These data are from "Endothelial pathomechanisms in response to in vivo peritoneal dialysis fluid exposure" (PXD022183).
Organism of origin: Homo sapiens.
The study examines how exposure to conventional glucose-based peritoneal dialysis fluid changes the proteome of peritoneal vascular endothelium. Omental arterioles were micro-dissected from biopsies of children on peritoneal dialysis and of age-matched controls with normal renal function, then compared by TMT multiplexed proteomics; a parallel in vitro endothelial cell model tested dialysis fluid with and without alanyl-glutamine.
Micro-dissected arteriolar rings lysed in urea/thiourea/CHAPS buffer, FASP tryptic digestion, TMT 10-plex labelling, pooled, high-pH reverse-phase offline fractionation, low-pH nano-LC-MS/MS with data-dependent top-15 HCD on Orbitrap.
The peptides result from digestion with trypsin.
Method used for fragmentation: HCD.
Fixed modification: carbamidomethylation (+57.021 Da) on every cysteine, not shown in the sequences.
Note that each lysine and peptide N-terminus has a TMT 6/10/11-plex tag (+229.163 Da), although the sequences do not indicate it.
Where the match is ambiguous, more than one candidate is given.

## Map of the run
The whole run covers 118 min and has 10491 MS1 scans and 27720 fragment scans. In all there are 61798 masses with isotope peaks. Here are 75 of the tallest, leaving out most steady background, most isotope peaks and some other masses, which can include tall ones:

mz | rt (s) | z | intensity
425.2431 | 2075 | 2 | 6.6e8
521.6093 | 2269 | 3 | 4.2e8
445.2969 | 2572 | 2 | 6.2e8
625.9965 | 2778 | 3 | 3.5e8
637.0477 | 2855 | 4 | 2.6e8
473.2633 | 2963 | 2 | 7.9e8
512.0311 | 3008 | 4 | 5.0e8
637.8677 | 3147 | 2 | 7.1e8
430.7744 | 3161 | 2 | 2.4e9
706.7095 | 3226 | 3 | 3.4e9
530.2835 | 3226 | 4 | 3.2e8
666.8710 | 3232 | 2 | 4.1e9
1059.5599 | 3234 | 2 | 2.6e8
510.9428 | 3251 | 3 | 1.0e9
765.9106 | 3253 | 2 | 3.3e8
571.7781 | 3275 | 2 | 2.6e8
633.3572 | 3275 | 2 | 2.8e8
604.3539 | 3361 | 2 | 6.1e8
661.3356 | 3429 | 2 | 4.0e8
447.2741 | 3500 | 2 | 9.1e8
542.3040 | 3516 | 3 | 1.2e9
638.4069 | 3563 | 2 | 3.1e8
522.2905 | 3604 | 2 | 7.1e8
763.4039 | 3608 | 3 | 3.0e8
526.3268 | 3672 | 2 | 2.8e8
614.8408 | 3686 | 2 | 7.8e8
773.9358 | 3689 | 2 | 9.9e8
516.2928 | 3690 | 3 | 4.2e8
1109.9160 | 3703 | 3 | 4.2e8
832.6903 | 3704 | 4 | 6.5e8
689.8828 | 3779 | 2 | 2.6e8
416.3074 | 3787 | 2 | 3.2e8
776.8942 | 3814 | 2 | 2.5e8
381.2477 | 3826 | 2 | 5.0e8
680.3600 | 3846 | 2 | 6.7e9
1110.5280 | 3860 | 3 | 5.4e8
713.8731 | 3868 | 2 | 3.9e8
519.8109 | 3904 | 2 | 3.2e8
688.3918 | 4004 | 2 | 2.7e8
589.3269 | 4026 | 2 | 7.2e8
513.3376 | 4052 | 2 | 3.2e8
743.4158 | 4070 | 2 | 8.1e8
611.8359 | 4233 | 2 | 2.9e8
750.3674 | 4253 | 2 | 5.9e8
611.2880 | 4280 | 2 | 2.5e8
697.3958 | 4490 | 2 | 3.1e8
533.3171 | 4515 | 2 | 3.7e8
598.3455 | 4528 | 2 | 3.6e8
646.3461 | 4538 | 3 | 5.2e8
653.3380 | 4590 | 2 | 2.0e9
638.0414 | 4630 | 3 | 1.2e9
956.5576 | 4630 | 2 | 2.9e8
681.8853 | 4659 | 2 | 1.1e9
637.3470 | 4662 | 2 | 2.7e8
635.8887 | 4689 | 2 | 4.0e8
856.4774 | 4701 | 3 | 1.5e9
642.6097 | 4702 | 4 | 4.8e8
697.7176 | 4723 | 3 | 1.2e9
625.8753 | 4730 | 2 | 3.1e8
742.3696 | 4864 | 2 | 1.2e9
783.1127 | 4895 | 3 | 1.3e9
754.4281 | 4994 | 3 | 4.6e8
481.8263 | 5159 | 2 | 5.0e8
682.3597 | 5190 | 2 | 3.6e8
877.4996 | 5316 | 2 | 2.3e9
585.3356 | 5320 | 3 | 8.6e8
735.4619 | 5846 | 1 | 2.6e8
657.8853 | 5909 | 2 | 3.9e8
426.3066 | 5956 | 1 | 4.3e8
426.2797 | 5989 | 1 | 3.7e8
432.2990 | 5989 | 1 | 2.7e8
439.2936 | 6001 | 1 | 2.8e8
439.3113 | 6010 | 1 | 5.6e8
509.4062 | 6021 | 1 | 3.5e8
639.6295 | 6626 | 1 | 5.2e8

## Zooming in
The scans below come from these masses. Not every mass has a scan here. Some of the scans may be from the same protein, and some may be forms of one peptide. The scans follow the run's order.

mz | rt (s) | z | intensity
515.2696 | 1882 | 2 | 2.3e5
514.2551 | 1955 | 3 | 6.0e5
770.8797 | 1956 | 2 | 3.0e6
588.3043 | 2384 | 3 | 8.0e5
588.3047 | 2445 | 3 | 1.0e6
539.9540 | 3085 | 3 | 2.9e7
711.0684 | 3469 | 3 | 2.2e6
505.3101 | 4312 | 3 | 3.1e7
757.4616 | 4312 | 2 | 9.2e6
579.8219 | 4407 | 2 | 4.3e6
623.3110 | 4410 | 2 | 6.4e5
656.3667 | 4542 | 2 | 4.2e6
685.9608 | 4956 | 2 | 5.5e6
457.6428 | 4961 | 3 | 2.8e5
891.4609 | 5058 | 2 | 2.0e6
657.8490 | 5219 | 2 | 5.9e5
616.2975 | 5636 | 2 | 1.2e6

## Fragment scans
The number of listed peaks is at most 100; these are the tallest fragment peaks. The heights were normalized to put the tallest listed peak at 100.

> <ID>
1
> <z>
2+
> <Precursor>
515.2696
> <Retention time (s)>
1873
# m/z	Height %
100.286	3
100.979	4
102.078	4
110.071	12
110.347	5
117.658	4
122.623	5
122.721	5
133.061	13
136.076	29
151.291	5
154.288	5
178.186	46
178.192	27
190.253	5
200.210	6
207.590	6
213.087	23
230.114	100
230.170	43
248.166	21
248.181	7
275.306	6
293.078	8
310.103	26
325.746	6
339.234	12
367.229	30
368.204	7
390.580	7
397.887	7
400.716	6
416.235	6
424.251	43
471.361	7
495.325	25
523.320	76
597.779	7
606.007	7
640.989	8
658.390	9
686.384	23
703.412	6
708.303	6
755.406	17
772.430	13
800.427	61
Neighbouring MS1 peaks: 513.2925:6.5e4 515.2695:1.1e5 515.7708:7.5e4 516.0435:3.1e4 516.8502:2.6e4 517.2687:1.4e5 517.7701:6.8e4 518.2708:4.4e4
Annotated peaks: {"133.061": "y1 +N", "230.114": "y2 +P", "367.229": "b1 +H", "424.251": "b2 +G", "523.320": "b3 +V", "686.384": "b4 +Y", "800.427": "b5 +N", "400.716": "b5++", "213.087": "y2-NH3", "339.234": "a1", "495.325": "a3", "658.390": "a4", "772.430": "a5", "110.071": "imm. H", "136.076": "imm. Y", "230.170": "whole tag"}
Suggested sequence: HGVYNPN, 98%

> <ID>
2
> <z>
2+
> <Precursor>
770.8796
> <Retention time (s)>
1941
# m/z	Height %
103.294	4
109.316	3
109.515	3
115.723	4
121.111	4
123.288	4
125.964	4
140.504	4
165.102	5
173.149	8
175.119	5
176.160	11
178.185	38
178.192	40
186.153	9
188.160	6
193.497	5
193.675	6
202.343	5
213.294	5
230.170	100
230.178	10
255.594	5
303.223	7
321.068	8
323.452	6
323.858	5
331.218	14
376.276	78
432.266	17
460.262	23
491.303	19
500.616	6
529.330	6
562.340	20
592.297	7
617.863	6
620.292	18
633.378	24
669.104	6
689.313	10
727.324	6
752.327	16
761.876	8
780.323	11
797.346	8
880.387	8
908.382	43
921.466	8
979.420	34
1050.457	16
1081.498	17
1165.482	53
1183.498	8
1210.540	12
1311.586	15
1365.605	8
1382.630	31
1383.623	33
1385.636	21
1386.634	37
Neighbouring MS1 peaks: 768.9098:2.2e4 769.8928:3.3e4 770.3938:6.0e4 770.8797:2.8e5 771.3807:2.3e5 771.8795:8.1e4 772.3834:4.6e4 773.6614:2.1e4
Annotated peaks: {"376.276": "y1 +K", "491.303": "y2 +D", "562.340": "y3 +A", "633.378": "y4 +A", "921.466": "y6 +CQ", "1081.498": "y7 +C", "1210.540": "y8 +E", "331.218": "b1 +T", "460.262": "b2 +E", "620.292": "b3 +C", "780.323": "b4 +C", "908.382": "b5 +Q", "979.420": "b6 +A", "1050.457": "b7 +A", "1165.482": "b8 +D", "303.223": "a1", "432.266": "a2", "592.297": "a3", "752.327": "a4", "880.387": "a5", "761.876": "precursor-H2O++", "321.068": "int(CC)", "230.170": "whole tag"}
Suggested sequence: TECCQAADK, 99%

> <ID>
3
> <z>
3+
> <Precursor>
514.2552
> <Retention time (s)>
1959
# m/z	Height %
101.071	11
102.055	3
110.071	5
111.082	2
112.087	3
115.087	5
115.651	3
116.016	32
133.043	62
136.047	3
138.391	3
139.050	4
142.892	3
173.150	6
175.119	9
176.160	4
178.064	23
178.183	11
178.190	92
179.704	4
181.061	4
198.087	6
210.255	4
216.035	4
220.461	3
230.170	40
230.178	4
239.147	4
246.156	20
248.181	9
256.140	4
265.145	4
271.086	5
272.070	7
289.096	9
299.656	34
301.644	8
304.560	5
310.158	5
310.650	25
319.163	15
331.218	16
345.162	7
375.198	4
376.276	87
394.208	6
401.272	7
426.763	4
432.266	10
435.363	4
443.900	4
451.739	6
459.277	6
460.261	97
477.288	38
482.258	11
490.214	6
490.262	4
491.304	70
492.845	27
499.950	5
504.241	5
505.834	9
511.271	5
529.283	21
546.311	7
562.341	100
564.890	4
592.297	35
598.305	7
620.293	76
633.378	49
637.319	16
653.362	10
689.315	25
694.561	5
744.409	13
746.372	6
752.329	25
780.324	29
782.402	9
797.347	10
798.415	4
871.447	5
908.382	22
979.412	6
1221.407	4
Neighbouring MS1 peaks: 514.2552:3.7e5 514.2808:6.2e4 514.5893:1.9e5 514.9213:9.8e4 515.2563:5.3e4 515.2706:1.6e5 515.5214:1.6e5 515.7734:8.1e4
The same neutral mass as scan 2, in a different charge state and at about the same time. Recurring here: scan 2's b3, b4, b5, b6, y1, y2, y3 and y4.
Annotated peaks: {"376.276": "y1 +K", "491.304": "y2 +D", "246.156": "y2++", "562.341": "y3 +A", "633.378": "y4 +A", "331.218": "b1 +T", "460.261": "b2 +E", "620.293": "b3 +C", "780.324": "b4 +C", "908.382": "b5 +Q", "979.412": "b6 +A", "744.409": "y5-NH3", "432.266": "a2", "592.297": "a3", "752.329": "a4", "289.096": "int(CQ)", "101.071": "imm. Q", "102.055": "imm. E", "133.043": "imm. C(cam)", "230.170": "whole tag"}
Suggested sequence: TECCQAADK, 99%

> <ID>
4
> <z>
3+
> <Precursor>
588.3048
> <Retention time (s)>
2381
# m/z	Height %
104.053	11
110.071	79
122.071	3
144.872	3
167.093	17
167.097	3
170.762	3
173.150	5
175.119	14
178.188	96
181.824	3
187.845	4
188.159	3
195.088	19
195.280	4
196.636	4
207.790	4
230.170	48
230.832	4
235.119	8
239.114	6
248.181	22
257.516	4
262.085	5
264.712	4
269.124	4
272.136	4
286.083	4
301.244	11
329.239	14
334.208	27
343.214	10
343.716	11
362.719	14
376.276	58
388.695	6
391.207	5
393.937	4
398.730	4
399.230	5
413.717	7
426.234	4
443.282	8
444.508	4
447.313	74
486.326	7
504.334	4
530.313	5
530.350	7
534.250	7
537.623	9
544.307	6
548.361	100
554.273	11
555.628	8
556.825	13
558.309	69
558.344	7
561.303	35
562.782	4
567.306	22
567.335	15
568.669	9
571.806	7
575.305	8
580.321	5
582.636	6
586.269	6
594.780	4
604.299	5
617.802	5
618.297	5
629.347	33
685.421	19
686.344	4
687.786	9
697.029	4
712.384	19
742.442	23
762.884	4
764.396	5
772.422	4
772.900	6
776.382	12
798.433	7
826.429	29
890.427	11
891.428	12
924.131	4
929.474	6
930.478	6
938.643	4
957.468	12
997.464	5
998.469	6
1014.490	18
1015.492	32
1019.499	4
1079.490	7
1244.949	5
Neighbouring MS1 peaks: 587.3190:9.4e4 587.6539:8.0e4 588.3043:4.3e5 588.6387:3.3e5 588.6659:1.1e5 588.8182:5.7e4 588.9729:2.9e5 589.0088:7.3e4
Annotated peaks: {"376.276": "y1 +K", "447.313": "y2 +A", "548.361": "y3 +T", "685.421": "y4 +H", "343.214": "y4++", "742.442": "y5 +G", "329.239": "b1 +V", "443.282": "b2 +N", "558.309": "b3 +D", "629.347": "b4 +A", "776.382": "b5 +M[+15.9949]", "890.427": "b6 +N", "530.350": "y3-H2O", "334.208": "y4-H2O++", "362.719": "y5-H2O++", "712.384": "b5-CH4SO", "826.429": "b6-CH4SO", "957.468": "b7-CH4SO", "1014.490": "b8-CH4SO", "301.244": "a1", "530.313": "a3", "167.093": "int(GH-CO)", "195.088": "int(GH)", "239.114": "int(HT)", "262.085": "int(M[+15.9949]N)", "104.053": "imm. M", "110.071": "imm. H", "230.170": "whole tag", "891.428": "b6 isotope"}
Suggested sequence: VNDAM[+15.9949]NMGHTAK, 99%

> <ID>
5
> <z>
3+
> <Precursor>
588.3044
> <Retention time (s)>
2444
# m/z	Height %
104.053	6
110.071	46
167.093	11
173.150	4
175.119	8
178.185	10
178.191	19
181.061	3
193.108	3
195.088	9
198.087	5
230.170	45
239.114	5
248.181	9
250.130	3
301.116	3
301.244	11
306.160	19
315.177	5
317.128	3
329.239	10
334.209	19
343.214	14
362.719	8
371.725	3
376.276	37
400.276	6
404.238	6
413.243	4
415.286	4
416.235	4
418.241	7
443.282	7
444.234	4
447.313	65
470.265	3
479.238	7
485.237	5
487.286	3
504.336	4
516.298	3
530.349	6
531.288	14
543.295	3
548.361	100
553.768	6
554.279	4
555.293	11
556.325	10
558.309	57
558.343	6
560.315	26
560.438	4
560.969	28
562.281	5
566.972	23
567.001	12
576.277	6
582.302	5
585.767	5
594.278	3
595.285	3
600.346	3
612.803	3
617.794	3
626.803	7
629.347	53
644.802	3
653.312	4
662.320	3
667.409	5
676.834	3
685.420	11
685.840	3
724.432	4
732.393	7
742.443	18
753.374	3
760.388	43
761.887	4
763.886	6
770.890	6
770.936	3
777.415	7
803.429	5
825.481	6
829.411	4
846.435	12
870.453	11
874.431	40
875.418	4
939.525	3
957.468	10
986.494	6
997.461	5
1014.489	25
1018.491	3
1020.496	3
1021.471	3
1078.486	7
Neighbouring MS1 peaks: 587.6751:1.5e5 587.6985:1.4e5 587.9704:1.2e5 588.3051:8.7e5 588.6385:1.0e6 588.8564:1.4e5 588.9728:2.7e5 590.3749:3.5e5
Same precursor as scan 4. A modification may sit on another residue here, which would move the fragments between the two sites. Shared peaks include that scan's b3, b4, y1, y2, y3, y4, y4++ and y5.
Annotated peaks: {"376.276": "y1 +K", "447.313": "y2 +A", "548.361": "y3 +T", "685.420": "y4 +H", "343.214": "y4++", "742.443": "y5 +G", "371.725": "y5++", "329.239": "b1 +V", "443.282": "b2 +N", "558.309": "b3 +D", "629.347": "b4 +A", "760.388": "b5 +M", "874.431": "b6 +N", "1021.471": "b7 +M[+15.9949]", "1078.486": "b8 +G", "530.349": "y3-H2O", "667.409": "y4-H2O", "334.209": "y4-H2O++", "724.432": "y5-H2O", "362.719": "y5-H2O++", "825.481": "y6-CH4SO", "939.525": "y7-CH4SO", "986.494": "y7-NH3", "957.468": "b7-CH4SO", "1014.489": "b8-CH4SO", "301.244": "a1", "415.286": "a2", "732.393": "a5", "846.435": "a6", "566.972": "precursor-CH4SO+++", "582.302": "precursor-H2O+++", "167.093": "int(GH-CO)", "195.088": "int(GH)", "239.114": "int(HT)", "301.116": "int(NDA)", "317.128": "int(AMN)", "104.053": "imm. M", "110.071": "imm. H", "230.170": "whole tag"}
Suggested sequence: VNDAMNM[+15.9949]GHTAK, 99%

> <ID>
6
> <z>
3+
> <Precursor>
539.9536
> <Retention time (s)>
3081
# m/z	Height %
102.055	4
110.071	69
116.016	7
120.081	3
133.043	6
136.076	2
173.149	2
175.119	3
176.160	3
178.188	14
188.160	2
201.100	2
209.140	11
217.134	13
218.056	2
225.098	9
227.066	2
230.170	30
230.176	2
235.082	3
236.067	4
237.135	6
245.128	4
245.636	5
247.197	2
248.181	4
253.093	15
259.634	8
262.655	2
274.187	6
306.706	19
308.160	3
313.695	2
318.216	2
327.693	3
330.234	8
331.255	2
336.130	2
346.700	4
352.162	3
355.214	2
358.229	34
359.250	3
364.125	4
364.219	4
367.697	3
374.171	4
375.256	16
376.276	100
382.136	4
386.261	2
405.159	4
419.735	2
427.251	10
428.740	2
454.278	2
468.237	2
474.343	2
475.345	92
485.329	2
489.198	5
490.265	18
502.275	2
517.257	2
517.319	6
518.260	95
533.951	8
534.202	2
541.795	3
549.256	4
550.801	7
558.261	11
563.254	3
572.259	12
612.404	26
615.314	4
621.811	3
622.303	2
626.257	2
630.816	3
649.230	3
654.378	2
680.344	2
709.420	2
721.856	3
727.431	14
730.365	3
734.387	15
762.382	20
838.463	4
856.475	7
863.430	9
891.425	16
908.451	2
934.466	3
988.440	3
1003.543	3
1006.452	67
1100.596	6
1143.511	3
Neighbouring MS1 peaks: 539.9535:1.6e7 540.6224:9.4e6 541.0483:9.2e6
Annotated peaks: {"376.276": "y1 +K", "475.345": "y2 +V", "612.404": "y3 +H", "306.706": "y3++", "727.431": "y4 +D", "364.219": "y4++", "856.475": "y5 +E", "428.740": "y5++", "1003.543": "y6 +F", "502.275": "y6++", "1100.596": "y7 +P", "550.801": "y7++", "630.816": "y8++ +C", "358.229": "b1 +Q", "518.260": "b2 +C", "615.314": "b3 +P", "762.382": "b4 +F", "891.425": "b5 +E", "1006.452": "b6 +D", "1143.511": "b7 +H", "572.259": "b7++", "359.250": "y1-NH3", "709.420": "y4-H2O", "355.214": "y4-H2O++", "838.463": "y5-H2O", "419.735": "y5-H2O++", "541.795": "y7-H2O++", "621.811": "y8-H2O++", "622.303": "y8-NH3++", "988.440": "b6-H2O", "563.254": "b7-H2O++", "330.234": "a1", "490.265": "a2", "734.387": "a4", "863.430": "a5", "533.951": "precursor-H2O+++", "209.140": "int(HV-CO)", "217.134": "int(PF-CO)", "225.098": "int(DH-CO)", "237.135": "int(HV)", "245.128": "int(PF)", "253.093": "int(DH)", "352.162": "int(DHV)", "364.125": "int(EDH-H2O)", "374.171": "int(PFE)", "382.136": "int(EDH)", "405.159": "int(CPF)", "489.198": "int(PFED)", "534.202": "int(CPFE)", "626.257": "int(PFEDH)", "102.055": "imm. E", "110.071": "imm. H", "120.081": "imm. F", "133.043": "imm. C(cam)", "230.170": "whole tag"}
Suggested sequence: QCPFEDHVK, 99%

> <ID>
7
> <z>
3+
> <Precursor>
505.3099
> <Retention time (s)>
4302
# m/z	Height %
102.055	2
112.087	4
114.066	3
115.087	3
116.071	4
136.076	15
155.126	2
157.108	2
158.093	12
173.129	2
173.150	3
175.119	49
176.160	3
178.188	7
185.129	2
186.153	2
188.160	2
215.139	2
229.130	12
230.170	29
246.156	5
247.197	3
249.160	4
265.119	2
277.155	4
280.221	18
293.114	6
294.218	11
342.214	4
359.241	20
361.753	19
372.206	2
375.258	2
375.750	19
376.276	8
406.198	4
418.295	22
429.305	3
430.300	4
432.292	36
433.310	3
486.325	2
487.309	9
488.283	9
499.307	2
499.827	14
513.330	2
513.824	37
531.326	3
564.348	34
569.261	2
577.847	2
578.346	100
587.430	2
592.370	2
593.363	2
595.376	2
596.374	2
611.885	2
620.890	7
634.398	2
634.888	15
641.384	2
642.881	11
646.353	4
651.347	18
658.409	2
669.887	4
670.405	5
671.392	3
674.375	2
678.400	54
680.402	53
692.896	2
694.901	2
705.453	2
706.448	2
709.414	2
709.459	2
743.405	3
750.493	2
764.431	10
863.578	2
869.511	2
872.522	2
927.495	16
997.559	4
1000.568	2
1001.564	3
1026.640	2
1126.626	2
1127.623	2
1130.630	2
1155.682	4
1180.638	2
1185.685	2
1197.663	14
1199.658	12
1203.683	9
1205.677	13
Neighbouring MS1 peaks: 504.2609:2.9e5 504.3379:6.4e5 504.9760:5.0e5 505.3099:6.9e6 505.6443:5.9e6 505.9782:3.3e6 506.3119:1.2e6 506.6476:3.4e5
Annotated peaks: {"175.119": "y1 +R", "246.156": "y2 +A", "359.241": "y3 +I", "488.283": "y4 +E", "651.347": "y5 +Y", "764.431": "y6 +L", "927.495": "y7 +Y", "587.430": "b1 +K", "294.218": "b1++", "750.493": "b2 +Y", "375.750": "b2++", "863.578": "b3 +L", "432.292": "b3++", "1026.640": "b4 +Y", "513.824": "b4++", "1155.682": "b5 +E", "578.346": "b5++", "634.888": "b6++ +I", "670.405": "b7++ +A", "157.108": "y1-H2O", "158.093": "y1-NH3", "229.130": "y2-NH3", "342.214": "y3-NH3", "499.307": "precursor-H2O+++", "185.129": "int(IA)", "249.160": "int(YL-CO)", "265.119": "int(YE-CO)", "277.155": "int(YL)", "293.114": "int(YE)", "406.198": "int(LYE)", "569.261": "int(YLYE)", "102.055": "imm. E", "112.087": "imm. R-NH3", "136.076": "imm. Y", "230.170": "whole tag"}
Suggested sequence: KYLYEIAR, 99%

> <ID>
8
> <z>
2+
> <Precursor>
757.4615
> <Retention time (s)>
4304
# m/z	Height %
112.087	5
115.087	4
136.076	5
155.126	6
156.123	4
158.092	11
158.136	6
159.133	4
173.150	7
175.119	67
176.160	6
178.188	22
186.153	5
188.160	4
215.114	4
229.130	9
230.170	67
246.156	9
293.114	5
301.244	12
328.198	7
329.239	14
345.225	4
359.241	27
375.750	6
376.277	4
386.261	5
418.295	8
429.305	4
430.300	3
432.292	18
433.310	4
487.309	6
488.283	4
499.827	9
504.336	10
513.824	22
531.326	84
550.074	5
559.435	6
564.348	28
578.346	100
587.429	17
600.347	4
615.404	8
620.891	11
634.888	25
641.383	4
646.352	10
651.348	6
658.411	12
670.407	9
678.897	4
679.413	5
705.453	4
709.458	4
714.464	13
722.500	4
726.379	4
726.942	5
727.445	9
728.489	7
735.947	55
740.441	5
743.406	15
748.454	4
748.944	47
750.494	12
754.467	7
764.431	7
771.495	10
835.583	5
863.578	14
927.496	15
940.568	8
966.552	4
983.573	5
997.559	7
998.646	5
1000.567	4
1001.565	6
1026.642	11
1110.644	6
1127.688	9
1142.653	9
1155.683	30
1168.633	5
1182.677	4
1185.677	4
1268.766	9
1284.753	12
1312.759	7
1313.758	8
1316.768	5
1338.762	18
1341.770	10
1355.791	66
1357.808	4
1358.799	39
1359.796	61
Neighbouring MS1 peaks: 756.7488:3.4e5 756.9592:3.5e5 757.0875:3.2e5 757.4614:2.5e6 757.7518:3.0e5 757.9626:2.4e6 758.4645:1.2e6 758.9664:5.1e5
Same neutral mass as scan 7, at another charge and at about the same time. Recurring here: scan 7's b7++, y1, y2, y3, y4, y5, y6 and y7.
Annotated peaks: {"175.119": "y1 +R", "246.156": "y2 +A", "359.241": "y3 +I", "488.283": "y4 +E", "651.348": "y5 +Y", "764.431": "y6 +L", "927.496": "y7 +Y", "587.429": "b1 +K", "750.494": "b2 +Y", "863.578": "b3 +L", "1026.642": "b4 +Y", "513.824": "b4++", "1155.683": "b5 +E", "578.346": "b5++", "1268.766": "b6 +I", "634.888": "b6++", "670.407": "b7++ +A", "158.092": "y1-NH3", "229.130": "y2-NH3", "559.435": "a1", "722.500": "a2", "835.583": "a3", "998.646": "a4", "1127.688": "a5", "748.454": "precursor-H2O++", "748.944": "precursor-NH3++", "112.087": "imm. R-NH3", "136.076": "imm. Y", "230.170": "whole tag"}
Suggested sequence: KYLYEIAR, 99%

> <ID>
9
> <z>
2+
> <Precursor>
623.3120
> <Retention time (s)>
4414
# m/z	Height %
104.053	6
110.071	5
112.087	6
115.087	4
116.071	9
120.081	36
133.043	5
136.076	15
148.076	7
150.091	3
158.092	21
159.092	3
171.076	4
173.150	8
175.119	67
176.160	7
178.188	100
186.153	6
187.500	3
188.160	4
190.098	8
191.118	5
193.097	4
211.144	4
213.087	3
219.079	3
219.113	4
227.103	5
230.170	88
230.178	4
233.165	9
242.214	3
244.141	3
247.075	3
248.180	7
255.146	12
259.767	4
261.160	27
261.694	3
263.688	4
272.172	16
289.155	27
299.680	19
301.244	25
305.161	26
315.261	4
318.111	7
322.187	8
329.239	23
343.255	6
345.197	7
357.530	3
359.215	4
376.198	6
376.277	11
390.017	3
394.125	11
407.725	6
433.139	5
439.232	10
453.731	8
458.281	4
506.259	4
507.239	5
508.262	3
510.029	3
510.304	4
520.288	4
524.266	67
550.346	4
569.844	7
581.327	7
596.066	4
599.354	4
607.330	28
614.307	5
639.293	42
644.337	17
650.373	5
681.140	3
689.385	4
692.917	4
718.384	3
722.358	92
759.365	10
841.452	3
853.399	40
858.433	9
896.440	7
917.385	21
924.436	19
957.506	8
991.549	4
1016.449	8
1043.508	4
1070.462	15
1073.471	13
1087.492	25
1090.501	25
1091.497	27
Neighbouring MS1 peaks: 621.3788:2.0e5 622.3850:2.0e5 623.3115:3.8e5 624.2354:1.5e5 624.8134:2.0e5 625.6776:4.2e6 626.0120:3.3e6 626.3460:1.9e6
Annotated peaks: {"175.119": "y1 +R", "322.187": "y2 +F", "524.266": "y4 +MA", "639.293": "y5 +D", "917.385": "y7 +YD", "329.239": "b1 +V", "607.330": "b3 +YD", "722.358": "b4 +D", "853.399": "b5 +M", "924.436": "b6 +A", "158.092": "y1-NH3", "305.161": "y2-NH3", "376.198": "y3-NH3", "506.259": "y4-H2O", "507.239": "y4-NH3", "301.244": "a1", "896.440": "a6", "614.307": "precursor-H2O++", "191.118": "int(AF-CO)", "219.079": "int(DM-CO)", "219.113": "int(AF)", "247.075": "int(DM)", "318.111": "int(DMA)", "394.125": "int(YDD)", "433.139": "int(DDMA)", "104.053": "imm. M", "112.087": "imm. R-NH3", "120.081": "imm. F", "136.076": "imm. Y", "230.170": "whole tag"}
Suggested sequence: VYDDMAFR, 99%

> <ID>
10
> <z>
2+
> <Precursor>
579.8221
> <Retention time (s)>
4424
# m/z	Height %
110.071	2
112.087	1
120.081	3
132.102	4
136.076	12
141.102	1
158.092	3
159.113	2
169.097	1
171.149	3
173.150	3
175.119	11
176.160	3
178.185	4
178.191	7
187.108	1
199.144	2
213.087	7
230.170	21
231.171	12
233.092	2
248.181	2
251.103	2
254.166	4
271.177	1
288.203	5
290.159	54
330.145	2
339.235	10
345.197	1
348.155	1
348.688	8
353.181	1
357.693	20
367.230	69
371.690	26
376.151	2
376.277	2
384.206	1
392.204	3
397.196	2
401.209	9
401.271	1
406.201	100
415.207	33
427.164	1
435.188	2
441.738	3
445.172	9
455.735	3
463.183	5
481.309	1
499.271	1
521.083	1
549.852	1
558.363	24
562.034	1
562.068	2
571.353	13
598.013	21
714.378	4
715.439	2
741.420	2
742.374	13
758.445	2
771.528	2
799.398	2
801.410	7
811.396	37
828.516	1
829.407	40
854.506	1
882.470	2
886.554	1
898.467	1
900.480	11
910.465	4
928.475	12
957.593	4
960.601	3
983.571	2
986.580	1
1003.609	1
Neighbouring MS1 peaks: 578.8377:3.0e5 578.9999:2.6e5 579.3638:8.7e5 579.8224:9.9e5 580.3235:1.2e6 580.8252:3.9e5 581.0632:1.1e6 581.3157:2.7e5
Annotated peaks: {"132.102": "y1 +L", "231.171": "y2 +V", "367.230": "b1 +H", "742.374": "b4 +PDY", "371.690": "b4++", "829.407": "b5 +S", "415.207": "b5++", "928.475": "b6 +V", "811.396": "b5-H2O", "406.201": "b5-H2O++", "910.465": "b6-H2O", "455.735": "b6-H2O++", "339.235": "a1", "714.378": "a4", "801.410": "a5", "900.480": "a6", "159.113": "int(SV-CO)", "169.097": "int(SV-H2O)", "171.149": "int(VV-CO)", "187.108": "int(SV)", "199.144": "int(VV)", "213.087": "int(PD)", "233.092": "int(YS-H2O)", "251.103": "int(YS)", "376.151": "int(PDY)", "463.183": "int(PDYS)", "110.071": "imm. H", "136.076": "imm. Y", "230.170": "whole tag"}
Suggested sequence: HPDYSVVL, 95%

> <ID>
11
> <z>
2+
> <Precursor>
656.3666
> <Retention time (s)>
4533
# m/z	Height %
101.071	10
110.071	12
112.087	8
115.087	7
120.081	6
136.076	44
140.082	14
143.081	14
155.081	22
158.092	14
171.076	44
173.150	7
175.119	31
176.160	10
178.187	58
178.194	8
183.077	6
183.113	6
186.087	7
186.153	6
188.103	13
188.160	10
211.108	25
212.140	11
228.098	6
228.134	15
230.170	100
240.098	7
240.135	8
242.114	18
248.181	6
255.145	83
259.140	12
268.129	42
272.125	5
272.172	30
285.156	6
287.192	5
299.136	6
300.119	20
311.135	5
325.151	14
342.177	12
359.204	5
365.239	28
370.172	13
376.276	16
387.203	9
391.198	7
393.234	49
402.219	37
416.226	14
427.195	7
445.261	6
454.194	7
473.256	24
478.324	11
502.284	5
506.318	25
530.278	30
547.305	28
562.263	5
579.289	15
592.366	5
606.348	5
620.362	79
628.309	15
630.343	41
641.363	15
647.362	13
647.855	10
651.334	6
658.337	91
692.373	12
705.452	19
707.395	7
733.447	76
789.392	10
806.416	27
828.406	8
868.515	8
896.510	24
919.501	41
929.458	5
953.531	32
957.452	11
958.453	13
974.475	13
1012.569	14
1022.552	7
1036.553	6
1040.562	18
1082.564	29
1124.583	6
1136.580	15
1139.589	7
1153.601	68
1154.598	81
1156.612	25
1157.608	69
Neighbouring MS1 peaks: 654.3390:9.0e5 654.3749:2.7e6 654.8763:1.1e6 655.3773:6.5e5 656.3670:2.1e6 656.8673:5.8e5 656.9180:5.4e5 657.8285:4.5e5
Annotated peaks: {"175.119": "y1 +R", "272.172": "y2 +P", "359.204": "y3 +S", "416.226": "y4 +G", "579.289": "y5 +Y", "692.373": "y6 +L", "806.416": "y7 +N", "919.501": "y8 +I", "393.234": "b1 +Y", "506.318": "b2 +I", "620.362": "b3 +N", "733.447": "b4 +L", "896.510": "b5 +Y", "953.531": "b6 +G", "1040.562": "b7 +S", "158.092": "y1-NH3", "255.145": "y2-NH3", "342.177": "y3-NH3", "562.263": "y5-NH3", "789.392": "y7-NH3", "1022.552": "b7-H2O", "365.239": "a1", "478.324": "a2", "592.366": "a3", "705.452": "a4", "868.515": "a5", "1012.569": "a7", "647.362": "precursor-H2O++", "647.855": "precursor-NH3++", "242.114": "int(GSP)", "391.198": "int(NLY)", "112.087": "imm. R-NH3", "136.076": "imm. Y", "230.170": "whole tag"}
Suggested sequence: YINLYGSPR, 95% or YLNLYGSPR, 5%

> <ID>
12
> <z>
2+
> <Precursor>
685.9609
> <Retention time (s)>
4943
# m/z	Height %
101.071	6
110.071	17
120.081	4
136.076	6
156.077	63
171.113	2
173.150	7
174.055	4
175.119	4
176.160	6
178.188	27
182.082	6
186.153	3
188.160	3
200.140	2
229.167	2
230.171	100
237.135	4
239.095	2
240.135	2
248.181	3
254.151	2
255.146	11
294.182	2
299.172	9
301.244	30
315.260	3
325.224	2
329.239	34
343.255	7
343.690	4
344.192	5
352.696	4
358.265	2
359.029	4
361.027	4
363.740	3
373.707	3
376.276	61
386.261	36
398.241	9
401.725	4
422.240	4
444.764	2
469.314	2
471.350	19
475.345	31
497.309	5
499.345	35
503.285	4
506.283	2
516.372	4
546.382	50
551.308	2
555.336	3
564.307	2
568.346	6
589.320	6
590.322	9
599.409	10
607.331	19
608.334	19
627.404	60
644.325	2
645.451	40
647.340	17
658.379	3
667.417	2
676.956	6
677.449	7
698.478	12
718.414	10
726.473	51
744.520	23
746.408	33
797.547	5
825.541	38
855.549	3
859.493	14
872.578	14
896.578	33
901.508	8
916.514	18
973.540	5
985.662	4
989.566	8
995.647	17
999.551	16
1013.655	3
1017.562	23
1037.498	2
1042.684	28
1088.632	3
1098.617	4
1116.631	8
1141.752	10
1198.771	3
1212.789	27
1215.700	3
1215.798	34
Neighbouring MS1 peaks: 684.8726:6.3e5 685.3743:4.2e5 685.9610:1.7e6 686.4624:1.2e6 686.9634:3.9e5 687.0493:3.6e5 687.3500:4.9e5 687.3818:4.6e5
Annotated peaks: {"376.276": "y1 +K", "475.345": "y2 +V", "546.382": "y3 +A", "645.451": "y4 +V", "744.520": "y5 +V", "872.578": "y6 +Q", "985.662": "y7 +L", "1042.684": "y8 +G", "329.239": "b1 +V", "386.261": "b2 +G", "499.345": "b3 +L", "627.404": "b4 +Q", "726.473": "b5 +V", "825.541": "b6 +V", "896.578": "b7 +A", "995.647": "b8 +V", "855.549": "y6-NH3", "301.244": "a1", "358.265": "a2", "471.350": "a3", "599.409": "a4", "698.478": "a5", "797.547": "a6", "676.956": "precursor-H2O++", "677.449": "precursor-NH3++", "171.113": "int(GL)", "299.172": "int(GLQ)", "398.241": "int(GLQV)", "101.071": "imm. Q", "230.171": "whole tag"}
Suggested sequence: VGLQVVAVK, 99%

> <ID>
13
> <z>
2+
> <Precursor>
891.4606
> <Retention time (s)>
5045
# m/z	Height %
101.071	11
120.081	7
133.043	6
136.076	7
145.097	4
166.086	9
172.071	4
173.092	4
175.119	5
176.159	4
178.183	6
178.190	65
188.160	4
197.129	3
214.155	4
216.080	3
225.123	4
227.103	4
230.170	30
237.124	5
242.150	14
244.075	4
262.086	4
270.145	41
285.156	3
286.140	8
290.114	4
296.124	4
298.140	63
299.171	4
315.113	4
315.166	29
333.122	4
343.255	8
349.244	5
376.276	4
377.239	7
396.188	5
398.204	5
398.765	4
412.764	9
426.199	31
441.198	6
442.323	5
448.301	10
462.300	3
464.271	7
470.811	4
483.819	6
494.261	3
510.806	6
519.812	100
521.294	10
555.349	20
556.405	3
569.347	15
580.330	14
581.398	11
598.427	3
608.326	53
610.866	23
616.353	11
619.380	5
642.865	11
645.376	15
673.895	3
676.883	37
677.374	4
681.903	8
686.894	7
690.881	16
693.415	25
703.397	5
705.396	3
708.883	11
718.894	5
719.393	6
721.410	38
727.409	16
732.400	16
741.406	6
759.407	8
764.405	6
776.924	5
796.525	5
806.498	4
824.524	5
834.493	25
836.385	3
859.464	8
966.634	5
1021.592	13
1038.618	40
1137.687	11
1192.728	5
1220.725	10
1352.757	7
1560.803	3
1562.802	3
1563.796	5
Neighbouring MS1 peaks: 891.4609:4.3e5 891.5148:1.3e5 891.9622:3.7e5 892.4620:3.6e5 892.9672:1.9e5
Annotated peaks: {"166.086": "y1 +F", "237.124": "y2 +A", "343.255": "b1 +L", "442.323": "b2 +V", "598.427": "b3 +R", "824.524": "b5 +PE", "462.300": "b6++ +V", "1038.618": "b7 +D", "519.812": "b7++", "1137.687": "b8 +V", "569.347": "b8++", "642.865": "b9++ +M[+15.9949]", "581.398": "b3-NH3", "1021.592": "b7-NH3", "510.806": "b7-H2O++", "1220.725": "b9-CH4SO", "764.405": "b11-H2O++", "796.525": "a5", "859.464": "precursor-CH4SO++", "315.113": "int(CTA-H2O)", "333.122": "int(CTA)", "441.198": "int(PEVD)", "120.081": "imm. F", "133.043": "imm. C(cam)", "230.170": "whole tag"}
Suggested sequence: LVRPEVDVM[+15.9949]CTAF, 99%

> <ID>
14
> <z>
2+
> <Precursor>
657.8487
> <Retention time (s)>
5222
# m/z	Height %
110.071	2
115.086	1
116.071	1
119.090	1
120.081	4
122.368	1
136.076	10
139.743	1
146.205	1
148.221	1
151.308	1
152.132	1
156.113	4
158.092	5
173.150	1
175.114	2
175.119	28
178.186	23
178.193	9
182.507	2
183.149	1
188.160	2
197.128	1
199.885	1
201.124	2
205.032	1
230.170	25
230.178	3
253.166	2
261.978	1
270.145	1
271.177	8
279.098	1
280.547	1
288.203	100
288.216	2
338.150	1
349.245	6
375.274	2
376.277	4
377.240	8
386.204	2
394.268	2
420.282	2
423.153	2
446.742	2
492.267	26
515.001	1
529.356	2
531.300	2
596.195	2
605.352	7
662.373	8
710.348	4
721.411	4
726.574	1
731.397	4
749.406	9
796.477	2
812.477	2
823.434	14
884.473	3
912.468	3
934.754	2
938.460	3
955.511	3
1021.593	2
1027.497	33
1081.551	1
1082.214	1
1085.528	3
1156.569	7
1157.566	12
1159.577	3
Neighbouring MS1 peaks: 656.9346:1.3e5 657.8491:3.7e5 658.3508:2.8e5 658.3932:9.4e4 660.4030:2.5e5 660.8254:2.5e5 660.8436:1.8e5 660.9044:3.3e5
Annotated peaks: {"175.119": "y1 +R", "288.203": "y2 +I", "710.348": "y6", "823.434": "y7 +L", "938.460": "y8 +D", "377.240": "b1 +F", "492.267": "b2 +D", "605.352": "b3 +L", "662.373": "b4 +G", "749.406": "b5 +S", "912.468": "b6 +Y", "1027.497": "b7 +D", "158.092": "y1-NH3", "271.177": "y2-NH3", "386.204": "y3-NH3", "731.397": "b5-H2O", "349.245": "a1", "721.411": "a5", "884.473": "a6", "279.098": "int(YD)", "423.153": "int(GSYD)", "120.081": "imm. F", "136.076": "imm. Y", "230.170": "whole tag"}
Suggested sequence: FDLGSYDIR, 99%

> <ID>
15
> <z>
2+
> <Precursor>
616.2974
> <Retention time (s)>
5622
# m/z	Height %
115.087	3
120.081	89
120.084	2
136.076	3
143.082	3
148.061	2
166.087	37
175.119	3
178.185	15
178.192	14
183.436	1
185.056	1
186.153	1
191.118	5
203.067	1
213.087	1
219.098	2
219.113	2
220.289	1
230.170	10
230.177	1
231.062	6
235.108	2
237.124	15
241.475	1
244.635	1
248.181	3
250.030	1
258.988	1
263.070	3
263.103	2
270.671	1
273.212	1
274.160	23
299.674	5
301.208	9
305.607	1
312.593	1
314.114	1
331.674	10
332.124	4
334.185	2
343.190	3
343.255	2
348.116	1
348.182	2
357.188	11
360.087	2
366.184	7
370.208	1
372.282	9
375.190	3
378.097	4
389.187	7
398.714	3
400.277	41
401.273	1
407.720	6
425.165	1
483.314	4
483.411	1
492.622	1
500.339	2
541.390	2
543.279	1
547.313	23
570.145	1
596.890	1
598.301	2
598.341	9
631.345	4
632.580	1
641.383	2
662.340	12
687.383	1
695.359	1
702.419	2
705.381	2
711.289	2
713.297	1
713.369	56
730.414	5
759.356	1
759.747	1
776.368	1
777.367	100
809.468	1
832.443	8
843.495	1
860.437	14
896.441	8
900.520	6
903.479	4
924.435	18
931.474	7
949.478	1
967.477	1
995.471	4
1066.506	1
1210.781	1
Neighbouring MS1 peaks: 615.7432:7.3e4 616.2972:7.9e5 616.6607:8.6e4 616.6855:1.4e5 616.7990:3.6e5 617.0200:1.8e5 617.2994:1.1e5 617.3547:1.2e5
Annotated peaks: {"166.087": "y1 +F", "237.124": "y2 +A", "301.208": "b1 +A", "400.277": "b2 +V", "547.313": "b3 +M[+15.9949]", "662.340": "b4 +D", "777.367": "b5 +D", "924.435": "b6 +F", "995.471": "b7 +A", "1066.506": "b8 +A", "219.113": "y2-H2O", "483.314": "b3-CH4SO", "598.341": "b4-CH4SO", "713.369": "b5-CH4SO", "759.356": "b5-H2O", "860.437": "b6-CH4SO", "931.474": "b7-CH4SO", "273.212": "a1", "372.282": "a2", "896.441": "a6", "967.477": "a7", "115.087": "int(AA-CO)", "143.082": "int(AA)", "203.067": "int(DD-CO)", "231.062": "int(DD)", "235.108": "int(DF-CO)", "263.070": "int(M[+15.9949]D)", "263.103": "int(DF)", "378.097": "int(M[+15.9949]DD)", "120.081": "imm. F", "230.170": "whole tag"}
Suggested sequence: AVM[+15.9949]DDFAAF, 99%

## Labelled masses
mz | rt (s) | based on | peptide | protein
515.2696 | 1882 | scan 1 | HGVYNPN | MDH2
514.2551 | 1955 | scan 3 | TECCQAADK | ALB
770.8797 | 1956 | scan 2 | TECCQAADK | ALB
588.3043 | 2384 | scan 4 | VNDAM[+15.9949]NMGHTAK | COQ9
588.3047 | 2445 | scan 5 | VNDAMNM[+15.9949]GHTAK | COQ9
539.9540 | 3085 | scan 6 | QCPFEDHVK | ALB
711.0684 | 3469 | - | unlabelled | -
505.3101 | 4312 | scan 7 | KYLYEIAR | ALB
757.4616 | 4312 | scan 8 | KYLYEIAR | ALB
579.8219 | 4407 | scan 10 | HPDYSVVL | ALB
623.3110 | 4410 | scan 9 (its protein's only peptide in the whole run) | VYDDMAFR | CLPTM1 (rests on one peptide)
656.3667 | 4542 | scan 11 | YINLYGSPR | MYOF (or a close relative)
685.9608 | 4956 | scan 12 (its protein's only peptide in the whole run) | VGLQVVAVK | HSPD1 (rests on one peptide)
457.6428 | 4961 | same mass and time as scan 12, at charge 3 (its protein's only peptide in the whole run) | VGLQVVAVK | HSPD1 (rests on one peptide)
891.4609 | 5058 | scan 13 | LVRPEVDVM[+15.9949]CTAF | ALB
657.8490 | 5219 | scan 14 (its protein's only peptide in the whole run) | FDLGSYDIR | ERAP2 (rests on one peptide)
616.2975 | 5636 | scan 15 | AVM[+15.9949]DDFAAF | ALB

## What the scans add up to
- Scans 2, 3, 6, 7, 8, 10, 13 and 15: 6 peptides of Albumin (ALB, P02768). These scans cover residues 57-65, 139-151, 161-168, 190-198, 362-369 and 570-578 of its 609 residues.